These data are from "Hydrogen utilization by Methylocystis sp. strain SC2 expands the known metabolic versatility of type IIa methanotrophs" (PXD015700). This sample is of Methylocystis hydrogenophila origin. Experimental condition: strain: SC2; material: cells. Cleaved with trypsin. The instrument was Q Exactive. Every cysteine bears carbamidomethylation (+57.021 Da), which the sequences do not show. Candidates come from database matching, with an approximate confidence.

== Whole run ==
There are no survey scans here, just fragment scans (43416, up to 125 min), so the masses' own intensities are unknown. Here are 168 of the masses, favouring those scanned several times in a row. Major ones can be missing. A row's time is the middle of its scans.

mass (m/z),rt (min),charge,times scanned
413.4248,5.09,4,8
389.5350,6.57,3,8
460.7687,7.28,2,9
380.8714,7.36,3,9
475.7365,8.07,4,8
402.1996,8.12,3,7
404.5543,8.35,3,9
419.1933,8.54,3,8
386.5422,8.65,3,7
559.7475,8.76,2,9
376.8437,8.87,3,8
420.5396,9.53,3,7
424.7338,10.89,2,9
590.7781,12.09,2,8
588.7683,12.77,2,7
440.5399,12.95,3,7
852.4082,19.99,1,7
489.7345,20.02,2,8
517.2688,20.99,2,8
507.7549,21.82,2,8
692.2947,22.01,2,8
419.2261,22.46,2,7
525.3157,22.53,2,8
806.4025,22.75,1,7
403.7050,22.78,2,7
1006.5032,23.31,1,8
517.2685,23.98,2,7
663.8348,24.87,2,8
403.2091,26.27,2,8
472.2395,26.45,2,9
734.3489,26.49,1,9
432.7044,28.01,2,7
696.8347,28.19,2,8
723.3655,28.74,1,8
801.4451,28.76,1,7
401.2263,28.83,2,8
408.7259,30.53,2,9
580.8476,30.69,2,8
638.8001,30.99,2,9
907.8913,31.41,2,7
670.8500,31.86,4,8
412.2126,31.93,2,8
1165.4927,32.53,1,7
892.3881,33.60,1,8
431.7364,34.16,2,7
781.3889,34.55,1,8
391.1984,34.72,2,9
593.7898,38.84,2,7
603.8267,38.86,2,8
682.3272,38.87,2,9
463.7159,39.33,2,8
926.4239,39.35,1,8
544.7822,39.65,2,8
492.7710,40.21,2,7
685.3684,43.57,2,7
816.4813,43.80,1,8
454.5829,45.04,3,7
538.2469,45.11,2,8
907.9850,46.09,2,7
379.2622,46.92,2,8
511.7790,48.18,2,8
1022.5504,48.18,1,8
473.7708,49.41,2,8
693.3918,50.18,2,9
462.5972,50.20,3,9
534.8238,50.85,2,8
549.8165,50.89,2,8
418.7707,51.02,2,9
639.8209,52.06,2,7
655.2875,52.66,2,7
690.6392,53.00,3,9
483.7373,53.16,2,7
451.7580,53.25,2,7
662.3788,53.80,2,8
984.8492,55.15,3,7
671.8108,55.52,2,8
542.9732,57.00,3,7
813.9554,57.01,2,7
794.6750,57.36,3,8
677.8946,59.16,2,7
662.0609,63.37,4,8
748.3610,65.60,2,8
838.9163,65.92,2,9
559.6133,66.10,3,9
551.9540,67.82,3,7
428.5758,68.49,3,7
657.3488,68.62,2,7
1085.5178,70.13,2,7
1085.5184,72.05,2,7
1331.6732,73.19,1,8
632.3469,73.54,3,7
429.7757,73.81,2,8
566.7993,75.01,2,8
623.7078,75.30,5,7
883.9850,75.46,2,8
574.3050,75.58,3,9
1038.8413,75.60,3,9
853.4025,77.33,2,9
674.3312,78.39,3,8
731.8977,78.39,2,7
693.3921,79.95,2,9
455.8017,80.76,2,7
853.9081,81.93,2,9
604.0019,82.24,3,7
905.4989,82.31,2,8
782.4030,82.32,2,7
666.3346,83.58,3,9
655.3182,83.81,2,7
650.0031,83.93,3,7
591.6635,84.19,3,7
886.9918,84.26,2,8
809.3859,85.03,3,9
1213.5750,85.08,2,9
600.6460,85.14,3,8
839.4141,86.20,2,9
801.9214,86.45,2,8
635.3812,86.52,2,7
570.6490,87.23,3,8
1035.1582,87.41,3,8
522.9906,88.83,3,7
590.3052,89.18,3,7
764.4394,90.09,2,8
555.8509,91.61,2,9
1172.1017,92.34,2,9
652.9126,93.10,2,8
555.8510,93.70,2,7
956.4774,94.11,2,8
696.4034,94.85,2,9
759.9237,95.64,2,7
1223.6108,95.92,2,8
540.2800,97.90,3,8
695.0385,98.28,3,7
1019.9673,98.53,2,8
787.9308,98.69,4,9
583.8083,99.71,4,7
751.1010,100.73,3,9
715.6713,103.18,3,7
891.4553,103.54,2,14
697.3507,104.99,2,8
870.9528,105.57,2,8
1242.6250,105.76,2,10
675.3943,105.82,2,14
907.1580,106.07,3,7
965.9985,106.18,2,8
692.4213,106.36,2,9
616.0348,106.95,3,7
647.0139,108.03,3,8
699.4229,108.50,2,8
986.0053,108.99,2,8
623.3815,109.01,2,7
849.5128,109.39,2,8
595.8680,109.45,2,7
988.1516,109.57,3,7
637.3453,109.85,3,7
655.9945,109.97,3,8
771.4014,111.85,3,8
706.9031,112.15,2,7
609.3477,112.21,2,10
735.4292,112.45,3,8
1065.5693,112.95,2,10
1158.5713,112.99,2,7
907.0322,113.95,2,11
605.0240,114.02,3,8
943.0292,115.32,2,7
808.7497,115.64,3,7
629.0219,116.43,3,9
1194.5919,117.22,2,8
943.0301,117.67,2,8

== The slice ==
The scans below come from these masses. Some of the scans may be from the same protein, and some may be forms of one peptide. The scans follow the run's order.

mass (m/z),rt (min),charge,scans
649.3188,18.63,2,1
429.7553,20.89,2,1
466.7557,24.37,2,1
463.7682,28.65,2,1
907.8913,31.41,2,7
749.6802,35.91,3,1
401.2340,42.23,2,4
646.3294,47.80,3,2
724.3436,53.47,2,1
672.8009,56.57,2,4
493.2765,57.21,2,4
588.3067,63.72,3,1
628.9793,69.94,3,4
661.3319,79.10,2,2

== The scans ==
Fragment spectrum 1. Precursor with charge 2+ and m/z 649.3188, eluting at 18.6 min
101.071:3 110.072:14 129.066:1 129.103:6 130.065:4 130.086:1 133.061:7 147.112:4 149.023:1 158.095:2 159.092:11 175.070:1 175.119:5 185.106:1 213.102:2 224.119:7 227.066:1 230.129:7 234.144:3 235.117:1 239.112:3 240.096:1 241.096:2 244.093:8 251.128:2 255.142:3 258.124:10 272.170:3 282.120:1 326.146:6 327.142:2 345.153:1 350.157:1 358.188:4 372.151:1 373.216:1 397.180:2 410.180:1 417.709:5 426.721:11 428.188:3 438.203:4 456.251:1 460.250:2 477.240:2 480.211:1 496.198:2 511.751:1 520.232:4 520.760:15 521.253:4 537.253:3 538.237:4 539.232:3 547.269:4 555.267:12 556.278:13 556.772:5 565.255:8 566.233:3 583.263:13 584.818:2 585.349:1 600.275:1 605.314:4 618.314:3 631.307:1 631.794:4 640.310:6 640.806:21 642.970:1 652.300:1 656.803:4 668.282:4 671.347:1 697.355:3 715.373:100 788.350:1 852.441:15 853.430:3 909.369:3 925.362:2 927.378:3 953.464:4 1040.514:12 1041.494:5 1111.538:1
First choice: no peptide assigned

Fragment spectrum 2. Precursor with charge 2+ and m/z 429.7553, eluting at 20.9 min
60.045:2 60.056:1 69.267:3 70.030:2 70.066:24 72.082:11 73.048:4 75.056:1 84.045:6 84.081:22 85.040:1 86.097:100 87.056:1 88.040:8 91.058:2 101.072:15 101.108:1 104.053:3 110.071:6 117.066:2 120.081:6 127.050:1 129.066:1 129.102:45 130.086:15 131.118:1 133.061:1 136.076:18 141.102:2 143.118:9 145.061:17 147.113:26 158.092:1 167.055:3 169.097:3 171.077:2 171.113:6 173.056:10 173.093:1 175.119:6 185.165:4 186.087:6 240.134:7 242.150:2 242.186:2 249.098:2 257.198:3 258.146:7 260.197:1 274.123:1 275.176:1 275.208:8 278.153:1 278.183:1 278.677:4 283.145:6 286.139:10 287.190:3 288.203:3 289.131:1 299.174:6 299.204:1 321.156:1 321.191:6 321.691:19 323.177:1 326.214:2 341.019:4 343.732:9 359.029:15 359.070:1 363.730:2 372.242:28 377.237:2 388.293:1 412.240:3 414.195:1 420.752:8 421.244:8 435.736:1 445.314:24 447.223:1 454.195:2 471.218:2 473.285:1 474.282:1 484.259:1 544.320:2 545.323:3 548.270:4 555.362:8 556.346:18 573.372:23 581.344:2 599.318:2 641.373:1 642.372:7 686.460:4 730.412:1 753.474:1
First choice: DGLQGLKK - 99%
Protein: SRPBCC family protein (F7D13_08065, A0ABX6EGT5, Methylocystis rosea)
Fragment ions:
- y1+, 147.11
- y2+, 275.21
- y3+, 388.29
- y4+, 445.31
- y5+, 573.37
- y5++, 287.19
- y6+, 686.46
- y6++, 343.73
- y7++, 372.24
- b2+, 173.06
- b3+, 286.14
- b4+, 414.20
- b5+, 471.22
- y1-H2O+, 129.10
- y1-NH3+, 130.09
- y2-H2O+, 257.20
- y5-NH3+, 556.35
- y5-NH3++, 278.68
- y7-NH3++, 363.73
- b5-NH3+, 454.20
- a1+, 88.04
- a2+, 145.06
- a3+, 258.15
- parent-H2O++, 420.75
- parent-NH3++, 421.24
- internal-GL-CO, 143.12
- internal-QG-CO, 158.09
- internal-GL, 171.11
- internal-QG, 186.09
- internal-LQ, 242.15
- internal-LK, 242.19
- imm Q-NH3, 84.05
- imm K-NH3, 84.08
- imm L/I, 86.10
- imm Q, 101.07
- imm K, 101.11

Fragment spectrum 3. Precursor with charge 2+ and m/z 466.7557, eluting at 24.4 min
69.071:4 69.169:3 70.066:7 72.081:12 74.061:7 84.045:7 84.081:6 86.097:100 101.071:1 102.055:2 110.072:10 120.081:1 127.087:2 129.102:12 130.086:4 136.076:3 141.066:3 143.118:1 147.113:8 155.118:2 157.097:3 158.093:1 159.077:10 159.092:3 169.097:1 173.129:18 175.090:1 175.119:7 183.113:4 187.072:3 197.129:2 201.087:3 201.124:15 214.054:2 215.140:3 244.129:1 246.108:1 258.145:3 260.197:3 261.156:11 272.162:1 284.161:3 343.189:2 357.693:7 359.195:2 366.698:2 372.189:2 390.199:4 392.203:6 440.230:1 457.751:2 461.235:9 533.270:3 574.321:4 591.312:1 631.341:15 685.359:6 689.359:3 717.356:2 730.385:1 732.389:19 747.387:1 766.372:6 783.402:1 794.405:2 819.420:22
First choice: ISTGLAENK - 99%
Protein: Diaminopimelate decarboxylase (lysA, A0ABX6EIF3, Methylocystis rosea)
Fragment ions:
- y1+, 147.11
- y2+, 261.16
- y3+, 390.20
- y4+, 461.24
- y5+, 574.32
- y6+, 631.34
- y7+, 732.39
- y7++, 366.70
- y8+, 819.42
- b2+, 201.12
- b4+, 359.20
- y1-H2O+, 129.10
- y1-NH3+, 130.09
- y2-NH3+, 244.13
- y3-H2O+, 372.19
- y7-H2O++, 357.69
- b2-H2O+, 183.11
- b3-H2O+, 284.16
- a2+, 173.13
- parent-H2O++, 457.75
- internal-TG-H2O, 141.07
- internal-TG, 159.08
- internal-AE, 201.09
- internal-STG, 246.11
- internal-TGL, 272.16
- imm T, 74.06
- imm E-H2O, 84.05
- imm K-NH3, 84.08
- imm L/I, 86.10
- imm E, 102.06

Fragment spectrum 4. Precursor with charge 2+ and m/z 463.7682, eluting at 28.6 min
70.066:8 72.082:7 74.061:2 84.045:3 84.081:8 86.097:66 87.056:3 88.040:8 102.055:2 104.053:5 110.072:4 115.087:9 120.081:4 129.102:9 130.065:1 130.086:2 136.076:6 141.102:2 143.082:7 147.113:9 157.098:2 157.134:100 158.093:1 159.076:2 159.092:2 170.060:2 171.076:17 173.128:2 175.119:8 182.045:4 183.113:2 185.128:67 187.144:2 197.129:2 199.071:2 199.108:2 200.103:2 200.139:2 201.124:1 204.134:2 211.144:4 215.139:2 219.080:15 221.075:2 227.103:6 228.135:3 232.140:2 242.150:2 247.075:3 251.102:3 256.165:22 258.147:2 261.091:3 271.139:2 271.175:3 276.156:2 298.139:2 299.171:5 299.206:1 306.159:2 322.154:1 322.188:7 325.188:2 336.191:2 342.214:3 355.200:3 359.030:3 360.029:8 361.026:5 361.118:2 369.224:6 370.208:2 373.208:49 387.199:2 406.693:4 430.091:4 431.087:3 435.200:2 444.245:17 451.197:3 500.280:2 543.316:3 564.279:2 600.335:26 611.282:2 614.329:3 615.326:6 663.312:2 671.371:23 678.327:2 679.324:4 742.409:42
First choice: ALAAGVAPEK - 99%
Protein: Diaminopimelate decarboxylase (lysA, A0ABX6EIF3, Methylocystis rosea)
Fragment ions:
- y1+, 147.11
- y2+, 276.16
- y3+, 373.21
- y4+, 444.25
- y5+, 543.32
- y6+, 600.34
- y7+, 671.37
- y7++, 336.19
- y8+, 742.41
- b2+, 185.13
- b3+, 256.17
- y1-H2O+, 129.10
- y1-NH3+, 130.09
- y2-H2O+, 258.15
- y3-H2O+, 355.20
- a2+, 157.13
- internal-AA-CO, 115.09
- internal-AA, 143.08
- internal-GV, 157.10
- internal-PE-CO, 199.11
- internal-AAG, 200.10
- internal-PE, 227.10
- internal-AGV, 228.14
- internal-APE, 298.14
- internal-AAGV, 299.17
- internal-GVAP, 325.19
- imm P, 70.07
- imm V, 72.08
- imm E-H2O, 84.05
- imm K-NH3, 84.08
- imm L/I, 86.10
- imm E, 102.06
Looks chimeric with: DMNLEM[Oxidation]R (2+, m/z 462.70): y1+ 175.12, b2+ 247.08, y2+ 322.15, b3+ 361.12, y3+ 451.20, y4+ 564.28, y5+ 678.33

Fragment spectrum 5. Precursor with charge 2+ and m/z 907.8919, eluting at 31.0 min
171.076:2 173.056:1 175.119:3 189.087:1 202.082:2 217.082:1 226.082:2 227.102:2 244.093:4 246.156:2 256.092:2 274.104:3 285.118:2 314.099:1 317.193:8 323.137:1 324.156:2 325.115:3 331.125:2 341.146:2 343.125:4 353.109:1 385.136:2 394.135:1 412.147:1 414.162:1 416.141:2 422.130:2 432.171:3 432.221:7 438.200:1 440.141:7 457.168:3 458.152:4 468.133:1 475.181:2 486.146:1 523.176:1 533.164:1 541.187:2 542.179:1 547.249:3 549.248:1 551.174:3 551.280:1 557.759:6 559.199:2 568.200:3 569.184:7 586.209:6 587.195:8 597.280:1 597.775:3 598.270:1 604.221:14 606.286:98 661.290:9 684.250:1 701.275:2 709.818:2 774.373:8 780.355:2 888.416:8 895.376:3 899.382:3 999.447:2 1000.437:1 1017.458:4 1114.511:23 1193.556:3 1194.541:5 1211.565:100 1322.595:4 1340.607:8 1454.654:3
First choice: GDTSNEPPENLNDDAAR - 99%
Protein: SRPBCC family protein (F7D13_08065, A0ABX6EGT5, Methylocystis rosea)
Fragment ions:
- y1+, 175.12
- y2+, 246.16
- y3+, 317.19
- y4+, 432.22
- y5+, 547.25
- y6+, 661.29
- y7+, 774.37
- y8+, 888.42
- y9+, 1017.46
- y10+, 1114.51
- y10++, 557.76
- y11+, 1211.57
- y11++, 606.29
- y12+, 1340.61
- y13+, 1454.65
- b2+, 173.06
- b3+, 274.10
- b5+, 475.18
- b6+, 604.22
- b7+, 701.28
- y9-H2O+, 999.45
- y9-NH3+, 1000.44
- y10-NH3++, 549.25
- y11-H2O+, 1193.56
- y11-NH3+, 1194.54
- y11-H2O++, 597.28
- y11-NH3++, 597.78
- y12-H2O+, 1322.60
- b3-H2O+, 256.09
- b4-H2O+, 343.13
- b5-H2O+, 457.17
- b5-NH3+, 458.15
- b6-H2O+, 586.21
- b6-NH3+, 587.20
- b7-NH3+, 684.25
- parent-NH3++, 899.38
- internal-TS-H2O, 171.08
- internal-TS, 189.09
- internal-SN, 202.08
- internal-DT, 217.08
- internal-NE-H2O, 226.08
- internal-EP, 227.10
- internal-NE, 244.09
- internal-NEP-H2O, 323.14
- internal-EPP, 324.16
- internal-SNE, 331.13
- internal-NEP, 341.15
- internal-NDDA, 416.14
- internal-TSNE, 432.17
- internal-NEPP, 438.20
- internal-PPENL, 551.28

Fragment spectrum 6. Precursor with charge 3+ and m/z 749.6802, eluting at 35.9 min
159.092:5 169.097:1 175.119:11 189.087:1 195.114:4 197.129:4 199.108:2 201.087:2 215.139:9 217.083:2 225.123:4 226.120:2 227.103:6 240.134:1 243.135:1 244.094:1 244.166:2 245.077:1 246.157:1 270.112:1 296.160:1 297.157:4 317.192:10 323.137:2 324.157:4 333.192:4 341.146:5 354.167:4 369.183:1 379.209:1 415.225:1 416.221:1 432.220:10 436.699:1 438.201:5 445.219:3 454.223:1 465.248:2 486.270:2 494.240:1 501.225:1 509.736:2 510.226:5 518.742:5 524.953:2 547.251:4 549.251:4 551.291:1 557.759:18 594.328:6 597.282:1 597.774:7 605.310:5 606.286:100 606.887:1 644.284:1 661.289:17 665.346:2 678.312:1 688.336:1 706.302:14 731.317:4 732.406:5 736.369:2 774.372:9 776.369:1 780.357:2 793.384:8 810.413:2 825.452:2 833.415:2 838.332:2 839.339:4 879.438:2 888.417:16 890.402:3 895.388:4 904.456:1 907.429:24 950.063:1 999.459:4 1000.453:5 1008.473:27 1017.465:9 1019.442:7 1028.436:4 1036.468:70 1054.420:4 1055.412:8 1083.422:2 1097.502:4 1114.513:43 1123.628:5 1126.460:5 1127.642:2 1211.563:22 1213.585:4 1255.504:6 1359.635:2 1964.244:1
Compared with scan 5, this peptide measures about 432.25 Da heavier. Shared peaks include that scan's y6+, y7+, y8+, y9+, y10+, y10++, y11+ and y11++. Shifted by that mass: that scan's b2+ to 605.31 (b5+ here), b5+ to 907.43 (b8+ here), b6+ to 1036.47 (b9+ here).
First choice: LYRGDTSNEPPENLNDDAAR - 99%
Protein: SRPBCC family protein (F7D13_08065, A0ABX6EGT5, Methylocystis rosea)
Fragment ions:
- y1+, 175.12
- y2+, 246.16
- y3+, 317.19
- y4+, 432.22
- y5+, 547.25
- y6+, 661.29
- y7+, 774.37
- y8+, 888.42
- y9+, 1017.47
- y10+, 1114.51
- y10++, 557.76
- y11+, 1211.56
- y11++, 606.29
- b5+, 605.31
- b7+, 793.38
- b8+, 907.43
- b8++, 454.22
- b9+, 1036.47
- b9++, 518.74
- b12+, 1359.64
- y9-H2O+, 999.46
- y10-NH3++, 549.25
- y11-H2O++, 597.28
- y11-NH3++, 597.77
- b6-H2O+, 688.34
- b8-NH3+, 890.40
- b8-H2O++, 445.22
- b9-NH3+, 1019.44
- b9-H2O++, 509.74
- b9-NH3++, 510.23
- b19-NH3++, 1028.44
- a8+, 879.44
- a9+, 1008.47
- internal-TS, 189.09
- internal-PP, 195.11
- internal-EP-CO, 199.11
- internal-DT, 217.08
- internal-EP, 227.10
- internal-NE, 244.09
- internal-NEP-H2O, 323.14
- internal-EPP, 324.16
- internal-NEP, 341.15
- internal-NEPP, 438.20

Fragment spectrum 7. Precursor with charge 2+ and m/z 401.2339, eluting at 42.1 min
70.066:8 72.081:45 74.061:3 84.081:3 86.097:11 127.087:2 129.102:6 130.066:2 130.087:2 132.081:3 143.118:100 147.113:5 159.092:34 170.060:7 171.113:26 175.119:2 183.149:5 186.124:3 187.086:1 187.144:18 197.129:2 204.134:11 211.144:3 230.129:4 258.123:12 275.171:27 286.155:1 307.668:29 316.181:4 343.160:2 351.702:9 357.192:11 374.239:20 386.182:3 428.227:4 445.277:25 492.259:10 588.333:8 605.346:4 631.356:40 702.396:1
First choice: AVWAVAGK - 99%
Protein: SRPBCC family protein (F7D13_08065, A0ABX6EGT5, Methylocystis rosea)
Fragment ions:
- y1+, 147.11
- y2+, 204.13
- y3+, 275.17
- y4+, 374.24
- y5+, 445.28
- y6+, 631.36
- y6++, 316.18
- b2+, 171.11
- b3+, 357.19
- b4+, 428.23
- y1-H2O+, 129.10
- y1-NH3+, 130.09
- y2-H2O+, 186.12
- y6-NH3++, 307.67
- a2+, 143.12
- internal-WA-CO, 230.13
- internal-WA, 258.12
- internal-VW, 286.16
- imm V, 72.08
- imm K-NH3, 84.08
- imm W, 159.09

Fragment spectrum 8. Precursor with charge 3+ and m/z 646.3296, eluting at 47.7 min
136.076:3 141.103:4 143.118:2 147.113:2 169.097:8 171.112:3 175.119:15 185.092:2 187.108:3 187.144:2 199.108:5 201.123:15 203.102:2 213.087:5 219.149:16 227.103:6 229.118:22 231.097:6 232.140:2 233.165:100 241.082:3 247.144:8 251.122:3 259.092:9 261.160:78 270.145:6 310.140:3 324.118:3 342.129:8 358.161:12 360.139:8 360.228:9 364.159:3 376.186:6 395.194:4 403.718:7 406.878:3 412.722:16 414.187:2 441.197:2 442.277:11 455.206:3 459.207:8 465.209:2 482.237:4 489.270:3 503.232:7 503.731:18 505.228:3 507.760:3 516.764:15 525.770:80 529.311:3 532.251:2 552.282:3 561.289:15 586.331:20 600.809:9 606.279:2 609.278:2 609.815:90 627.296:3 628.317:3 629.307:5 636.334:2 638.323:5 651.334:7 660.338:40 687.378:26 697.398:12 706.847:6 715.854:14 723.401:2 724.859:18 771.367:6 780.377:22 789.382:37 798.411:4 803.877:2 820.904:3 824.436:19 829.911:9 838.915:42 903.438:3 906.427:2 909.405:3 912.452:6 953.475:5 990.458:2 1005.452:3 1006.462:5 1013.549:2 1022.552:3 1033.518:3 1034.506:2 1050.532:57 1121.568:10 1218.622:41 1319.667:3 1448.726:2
First choice: IFVEETPAPEHTGSPAVR - 99%
Protein: ABC transporter protein (EHO51_13595, A0A3G8MA50, Methylocystis rosea)
Fragment ions:
- y1+, 175.12
- y4+, 442.28
- y5+, 529.31
- y6+, 586.33
- y7+, 687.38
- y8+, 824.44
- y8++, 412.72
- y9+, 953.48
- y10+, 1050.53
- y10++, 525.77
- y11+, 1121.57
- y11++, 561.29
- y12+, 1218.62
- y12++, 609.82
- y13+, 1319.67
- y13++, 660.34
- y14++, 724.86
- y15++, 789.38
- y16++, 838.92
- y17++, 912.45
- b2+, 261.16
- b3+, 360.23
- b4+, 489.27
- y8-H2O++, 403.72
- y10-H2O++, 516.76
- y11-H2O++, 552.28
- y12-H2O++, 600.81
- y13-H2O++, 651.33
- y14-H2O++, 715.85
- y15-H2O++, 780.38
- y16-H2O++, 829.91
- y17-H2O++, 903.44
- b7-H2O+, 798.41
- a2+, 233.17
- internal-PA-CO, 141.10
- internal-AV-CO, 143.12
- internal-PA, 169.10
- internal-AV, 171.11
- internal-SP, 185.09
- internal-TP, 199.11
- internal-VE-CO, 201.12
- internal-ET-CO, 203.10
- internal-ET-H2O, 213.09
- internal-FV-CO, 219.15
- internal-PE, 227.10
- internal-VE, 229.12
- internal-ET, 231.10
- internal-EE-H2O, 241.08
- internal-FV, 247.14
- internal-EE, 259.09
- internal-TPA, 270.15
- internal-EET-H2O, 342.13
- internal-VEE, 358.16
- internal-EET, 360.14
- internal-PEH, 364.16
- internal-FVE, 376.19
- internal-PAPE, 395.19
- internal-VEET, 459.21
- internal-PEHT, 465.21
- internal-FVEE, 505.23
- internal-PAPEH, 532.25

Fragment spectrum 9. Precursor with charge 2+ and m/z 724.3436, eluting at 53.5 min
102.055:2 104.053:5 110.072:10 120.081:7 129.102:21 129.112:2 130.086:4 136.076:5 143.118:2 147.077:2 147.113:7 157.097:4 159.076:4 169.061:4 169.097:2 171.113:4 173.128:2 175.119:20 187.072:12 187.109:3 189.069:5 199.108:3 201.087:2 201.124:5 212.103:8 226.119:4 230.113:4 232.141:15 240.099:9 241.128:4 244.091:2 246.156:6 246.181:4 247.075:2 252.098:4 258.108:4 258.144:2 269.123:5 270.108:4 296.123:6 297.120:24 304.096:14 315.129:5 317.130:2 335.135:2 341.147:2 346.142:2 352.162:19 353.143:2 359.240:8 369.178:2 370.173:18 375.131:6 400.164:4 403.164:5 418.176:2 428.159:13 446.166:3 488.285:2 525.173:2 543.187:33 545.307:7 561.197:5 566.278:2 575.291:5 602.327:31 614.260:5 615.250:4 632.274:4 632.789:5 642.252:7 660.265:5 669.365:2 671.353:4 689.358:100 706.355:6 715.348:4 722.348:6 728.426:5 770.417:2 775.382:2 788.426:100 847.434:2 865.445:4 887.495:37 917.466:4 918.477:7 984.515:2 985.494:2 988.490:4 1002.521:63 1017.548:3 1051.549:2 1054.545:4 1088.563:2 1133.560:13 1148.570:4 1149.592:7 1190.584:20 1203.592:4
First choice: EGAGMDVVSGGELAR - 99%
Protein: Diaminopimelate decarboxylase (lysA, A0ABX6EIF3, Methylocystis rosea)
Fragment ions:
- y1+, 175.12
- y2+, 246.16
- y3+, 359.24
- y4+, 488.29
- y5+, 545.31
- y6+, 602.33
- y7+, 689.36
- y8+, 788.43
- y9+, 887.50
- y10+, 1002.52
- y11+, 1133.56
- y12+, 1190.58
- b2+, 187.07
- b3+, 258.11
- b4+, 315.13
- b5+, 446.17
- b6+, 561.20
- b7+, 660.27
- y7-H2O+, 671.35
- y8-H2O+, 770.42
- y10-H2O+, 984.52
- y10-NH3+, 985.49
- b2-H2O+, 169.06
- b3-H2O+, 240.10
- b4-H2O+, 297.12
- b5-H2O+, 428.16
- b6-H2O+, 543.19
- b7-H2O+, 642.25
- a1+, 102.06
- a2+, 159.08
- a3+, 230.11
- a5+, 418.18
- a7+, 632.27
- internal-VS-H2O, 169.10
- internal-VS, 187.11
- internal-GM, 189.07
- internal-GGE, 244.09
- internal-MD, 247.08
- internal-GMD, 304.10
- internal-GAGM, 317.13
- internal-MDV, 346.14
- internal-AGMD, 375.13
- internal-GMDV, 403.16
- imm M, 104.05

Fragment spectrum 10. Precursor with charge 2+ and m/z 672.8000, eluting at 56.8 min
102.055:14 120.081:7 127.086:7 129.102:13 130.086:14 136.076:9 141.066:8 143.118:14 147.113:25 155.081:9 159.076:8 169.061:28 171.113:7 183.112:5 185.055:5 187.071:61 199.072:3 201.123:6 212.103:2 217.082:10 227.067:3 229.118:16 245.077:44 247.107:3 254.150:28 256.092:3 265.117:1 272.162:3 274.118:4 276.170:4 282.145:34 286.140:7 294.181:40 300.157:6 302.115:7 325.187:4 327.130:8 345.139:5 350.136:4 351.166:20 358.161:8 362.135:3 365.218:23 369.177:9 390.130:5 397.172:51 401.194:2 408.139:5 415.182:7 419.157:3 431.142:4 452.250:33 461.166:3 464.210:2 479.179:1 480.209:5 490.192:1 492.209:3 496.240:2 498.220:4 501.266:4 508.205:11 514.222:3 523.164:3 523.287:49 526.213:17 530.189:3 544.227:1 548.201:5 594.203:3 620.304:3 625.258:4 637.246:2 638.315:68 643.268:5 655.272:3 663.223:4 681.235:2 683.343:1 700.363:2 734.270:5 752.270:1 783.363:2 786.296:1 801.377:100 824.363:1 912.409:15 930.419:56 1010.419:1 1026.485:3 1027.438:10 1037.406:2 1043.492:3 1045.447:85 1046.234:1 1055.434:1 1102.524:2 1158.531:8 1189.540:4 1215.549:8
First choice: EGLDEYDASAFK - 99%
Protein: SRPBCC family protein (F7D13_08065, A0ABX6EGT5, Methylocystis rosea)
Fragment ions:
- y1+, 147.11
- y2+, 294.18
- y3+, 365.22
- y4+, 452.25
- y5+, 523.29
- y6+, 638.32
- y7+, 801.38
- y7++, 401.19
- y8+, 930.42
- y9+, 1045.45
- y10+, 1158.53
- y11+, 1215.55
- b2+, 187.07
- b3+, 300.16
- b4+, 415.18
- b5+, 544.23
- y1-H2O+, 129.10
- y1-NH3+, 130.09
- y2-H2O+, 276.17
- y6-H2O+, 620.30
- y7-H2O+, 783.36
- y8-H2O+, 912.41
- y9-H2O+, 1027.44
- y9-H2O++, 514.22
- b2-H2O+, 169.06
- b3-H2O+, 282.15
- b4-H2O+, 397.17
- b5-H2O+, 526.21
- a1+, 102.06
- a2+, 159.08
- a3+, 272.16
- internal-GL-CO, 143.12
- internal-GL, 171.11
- internal-LD-CO, 201.12
- internal-DE-CO, 217.08
- internal-DE-H2O, 227.07
- internal-LD, 229.12
- internal-DE, 245.08
- internal-GLD, 286.14
- internal-DASA, 345.14
- internal-YDA, 350.14
- internal-LDE, 358.16
- internal-DEY-H2O, 390.13
- internal-DEY, 408.14
- internal-EYDA, 479.18
- internal-DEYD, 523.16
- imm F, 120.08
- imm Y, 136.08

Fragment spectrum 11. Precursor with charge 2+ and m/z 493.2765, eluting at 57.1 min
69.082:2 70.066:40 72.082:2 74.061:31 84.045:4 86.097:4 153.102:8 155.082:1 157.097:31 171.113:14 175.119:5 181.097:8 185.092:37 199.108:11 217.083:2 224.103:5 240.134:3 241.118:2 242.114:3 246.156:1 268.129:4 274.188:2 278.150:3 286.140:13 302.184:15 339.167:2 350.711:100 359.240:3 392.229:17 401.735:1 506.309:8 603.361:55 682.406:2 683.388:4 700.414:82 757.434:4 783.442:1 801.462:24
First choice: SPTPPFLAR - 99%
Protein: Sox C-terminal domain-containing protein (EHO51_04740, A0A3G8M361, Methylocystis rosea)
Fragment ions:
- y1+, 175.12
- y2+, 246.16
- y3+, 359.24
- y4+, 506.31
- y5+, 603.36
- y5++, 302.18
- y6+, 700.41
- y6++, 350.71
- y7+, 801.46
- b2+, 185.09
- b3+, 286.14
- y6-NH3+, 683.39
- y7-H2O++, 392.23
- b3-H2O+, 268.13
- a2+, 157.10
- internal-PT-CO, 171.11
- internal-PT-H2O, 181.10
- internal-PT, 199.11
- imm P, 70.07
- imm T, 74.06
- imm L/I, 86.10

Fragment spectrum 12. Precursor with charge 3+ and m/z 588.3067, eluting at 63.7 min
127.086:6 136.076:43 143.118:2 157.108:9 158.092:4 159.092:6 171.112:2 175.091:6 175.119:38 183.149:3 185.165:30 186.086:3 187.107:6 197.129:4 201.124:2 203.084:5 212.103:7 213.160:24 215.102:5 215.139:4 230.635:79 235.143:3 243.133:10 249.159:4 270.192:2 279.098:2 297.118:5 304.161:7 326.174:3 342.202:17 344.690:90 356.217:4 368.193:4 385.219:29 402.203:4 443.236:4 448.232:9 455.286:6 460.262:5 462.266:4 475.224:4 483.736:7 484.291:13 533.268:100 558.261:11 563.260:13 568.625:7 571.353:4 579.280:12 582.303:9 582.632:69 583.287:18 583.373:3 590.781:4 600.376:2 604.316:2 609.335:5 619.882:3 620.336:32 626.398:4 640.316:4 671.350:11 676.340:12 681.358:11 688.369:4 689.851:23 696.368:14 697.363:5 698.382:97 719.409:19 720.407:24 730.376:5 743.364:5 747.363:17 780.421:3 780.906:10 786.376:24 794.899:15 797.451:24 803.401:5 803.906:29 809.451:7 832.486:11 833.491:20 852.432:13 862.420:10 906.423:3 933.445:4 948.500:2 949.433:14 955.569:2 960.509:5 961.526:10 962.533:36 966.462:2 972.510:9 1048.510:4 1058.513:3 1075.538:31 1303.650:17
First choice: RLDVVDVYDLDRER - 99%
Protein: Sox C-terminal domain-containing protein (EHO51_04740, A0A3G8M361, Methylocystis rosea)
Fragment ions:
- y1+, 175.12
- y2+, 304.16
- y3+, 460.26
- y3++, 230.64
- y5+, 688.37
- y5++, 344.69
- y6+, 803.40
- y6++, 402.20
- y7+, 966.46
- y7++, 483.74
- y8++, 533.27
- y9++, 590.78
- y10++, 640.32
- y11++, 689.85
- y12++, 747.36
- y13++, 803.91
- b2+, 270.19
- b3+, 385.22
- b4+, 484.29
- b6+, 698.38
- b7+, 797.45
- b8+, 960.51
- b9+, 1075.54
- b11+, 1303.65
- b12++, 730.38
- b13++, 794.90
- y1-H2O+, 157.11
- y1-NH3+, 158.09
- y3-NH3+, 443.24
- y4-NH3+, 558.26
- y5-NH3+, 671.35
- y6-NH3+, 786.38
- y7-NH3+, 949.43
- y7-NH3++, 475.22
- y8-NH3+, 1048.51
- b2-NH3++, 127.09
- b3-NH3+, 368.19
- b6-NH3+, 681.36
- b7-NH3+, 780.42
- b9-NH3+, 1058.51
- parent-H2O+++, 582.30
- parent-NH3+++, 582.63
- internal-DV-CO, 187.11
- internal-DV, 215.10
- internal-YD, 279.10
- imm Y, 136.08
Looks chimeric with: VLELVASSVTR (2+, m/z 587.34): b2+ 213.16, b3+ 342.20, b4+ 455.29, y4+ 462.27, y6+ 620.34, y8+ 832.49, y9+ 961.53

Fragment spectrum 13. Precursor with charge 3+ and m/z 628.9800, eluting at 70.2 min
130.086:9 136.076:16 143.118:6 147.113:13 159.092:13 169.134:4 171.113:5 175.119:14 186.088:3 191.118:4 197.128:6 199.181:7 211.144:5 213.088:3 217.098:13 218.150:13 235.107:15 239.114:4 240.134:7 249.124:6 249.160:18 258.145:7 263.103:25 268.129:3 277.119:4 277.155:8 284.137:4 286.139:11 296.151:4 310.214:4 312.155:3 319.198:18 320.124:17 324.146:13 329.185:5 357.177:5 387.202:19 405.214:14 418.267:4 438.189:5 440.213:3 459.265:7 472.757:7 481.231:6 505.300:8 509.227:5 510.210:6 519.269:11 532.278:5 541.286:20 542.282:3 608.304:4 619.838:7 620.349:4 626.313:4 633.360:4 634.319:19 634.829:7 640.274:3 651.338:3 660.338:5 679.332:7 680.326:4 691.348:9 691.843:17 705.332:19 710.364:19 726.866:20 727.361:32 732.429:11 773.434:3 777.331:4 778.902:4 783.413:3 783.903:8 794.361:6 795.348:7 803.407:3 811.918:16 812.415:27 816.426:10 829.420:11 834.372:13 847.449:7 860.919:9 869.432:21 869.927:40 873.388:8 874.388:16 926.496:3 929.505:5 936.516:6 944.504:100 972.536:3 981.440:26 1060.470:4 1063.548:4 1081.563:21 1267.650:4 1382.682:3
First choice: FDGLANWHPDVQSVTAK - 99%
Protein: SRPBCC family protein (F7D13_08065, A0ABX6EGT5, Methylocystis rosea)
Fragment ions:
- y1+, 147.11
- y2+, 218.15
- y3+, 319.20
- y4+, 418.27
- y5+, 505.30
- y6+, 633.36
- y7+, 732.43
- y8+, 847.45
- y9+, 944.50
- y9++, 472.76
- y10+, 1081.56
- y10++, 541.29
- y11+, 1267.65
- y12++, 691.35
- y13++, 726.87
- y14++, 783.41
- y15++, 811.92
- y16++, 869.43
- b2+, 263.10
- b3+, 320.12
- y1-NH3+, 130.09
- y9-H2O+, 926.50
- y10-H2O+, 1063.55
- y10-H2O++, 532.28
- y15-NH3++, 803.41
- a2+, 235.11
- internal-GL-CO, 143.12
- internal-GL, 171.11
- internal-AN, 186.09
- internal-PD, 213.09
- internal-DGL, 286.14
- internal-WH-CO, 296.15
- internal-PDV, 312.16
- internal-WH, 324.15
- internal-DGLA, 357.18
- internal-NWH, 438.19
- internal-PDVQ, 440.21
- internal-ANWH, 509.23
- internal-PDVQSV, 626.31
- imm W, 159.09
- y13++ 13C, 727.36
- y15++ 13C, 812.42
- y16++ 13C, 869.93

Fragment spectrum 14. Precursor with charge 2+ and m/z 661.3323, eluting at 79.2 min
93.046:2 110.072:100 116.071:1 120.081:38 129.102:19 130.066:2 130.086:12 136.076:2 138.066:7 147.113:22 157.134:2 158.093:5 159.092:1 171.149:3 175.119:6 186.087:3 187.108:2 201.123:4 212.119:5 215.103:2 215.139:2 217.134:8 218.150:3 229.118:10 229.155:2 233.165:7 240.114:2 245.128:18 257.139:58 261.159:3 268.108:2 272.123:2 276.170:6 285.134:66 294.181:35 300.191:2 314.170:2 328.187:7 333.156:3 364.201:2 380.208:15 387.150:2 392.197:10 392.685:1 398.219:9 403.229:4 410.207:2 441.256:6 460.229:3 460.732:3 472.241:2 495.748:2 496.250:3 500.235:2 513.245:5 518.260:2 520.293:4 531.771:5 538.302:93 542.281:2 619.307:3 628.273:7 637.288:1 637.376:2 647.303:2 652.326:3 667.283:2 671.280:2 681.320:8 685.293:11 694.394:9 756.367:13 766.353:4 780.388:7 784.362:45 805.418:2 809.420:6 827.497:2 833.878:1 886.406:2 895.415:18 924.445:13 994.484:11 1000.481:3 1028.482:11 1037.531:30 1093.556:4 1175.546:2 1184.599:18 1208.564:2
First choice: LDVVDVYDLDR - 90%
Protein: Sox C-terminal domain-containing protein (EHO51_04740, A0A3G8M361, Methylocystis rosea)
Fragment ions:
- y1+, 175.12
- y3+, 403.23
- y4+, 518.26
- y5+, 681.32
- y6+, 780.39
- y7+, 895.42
- y8+, 994.48
- y9+, 1093.56
- b2+, 229.12
- b3+, 328.19
- b5+, 542.28
- y1-NH3+, 158.09
- a2+, 201.12
- a3+, 300.19
- parent-H2O++, 652.33
- imm Y, 136.08

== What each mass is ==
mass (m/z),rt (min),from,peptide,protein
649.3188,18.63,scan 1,unknown,-
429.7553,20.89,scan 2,DGLQGLKK,SRPBCC family protein (A0ABX6EGT5)
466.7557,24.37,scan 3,ISTGLAENK,lysA
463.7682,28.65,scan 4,ALAAGVAPEK,lysA
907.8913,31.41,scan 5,GDTSNEPPENLNDDAAR,SRPBCC family protein (A0ABX6EGT5)
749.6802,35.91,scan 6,LYRGDTSNEPPENLNDDAAR,SRPBCC family protein (A0ABX6EGT5)
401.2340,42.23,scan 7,AVWAVAGK,SRPBCC family protein (A0ABX6EGT5)
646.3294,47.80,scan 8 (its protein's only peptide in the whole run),IFVEETPAPEHTGSPAVR,ABC transporter protein (A0A3G8MA50) (rests on one peptide)
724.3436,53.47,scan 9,EGAGMDVVSGGELAR,lysA
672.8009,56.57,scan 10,EGLDEYDASAFK,SRPBCC family protein (A0ABX6EGT5)
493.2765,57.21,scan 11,SPTPPFLAR,Sox C-terminal domain-containing protein (A0A3G8M361)
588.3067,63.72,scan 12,RLDVVDVYDLDRER,Sox C-terminal domain-containing protein (A0A3G8M361)
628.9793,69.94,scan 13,FDGLANWHPDVQSVTAK,SRPBCC family protein (A0ABX6EGT5)
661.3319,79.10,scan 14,LDVVDVYDLDR,Sox C-terminal domain-containing protein (A0A3G8M361)

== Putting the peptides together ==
- Scans 2, 5, 6, 7, 10 and 13: 6 peptides of SRPBCC family protein (F7D13_08065, A0ABX6EGT5, Methylocystis rosea). These scans cover residues 38-62, 83-94, 134-153 and 162-169 of its 174 residues.
- Scans 3, 4 and 9: 3 peptides of Diaminopimelate decarboxylase (lysA, A0ABX6EIF3, Methylocystis rosea). These scans cover residues 74-98 and 162-170 of its 422 residues.
- Scans 11, 12 and 14: 3 peptides of Sox C-terminal domain-containing protein (EHO51_04740, A0A3G8M361, Methylocystis rosea). These scans cover residues 48-61 and 180-188 of its 295 residues.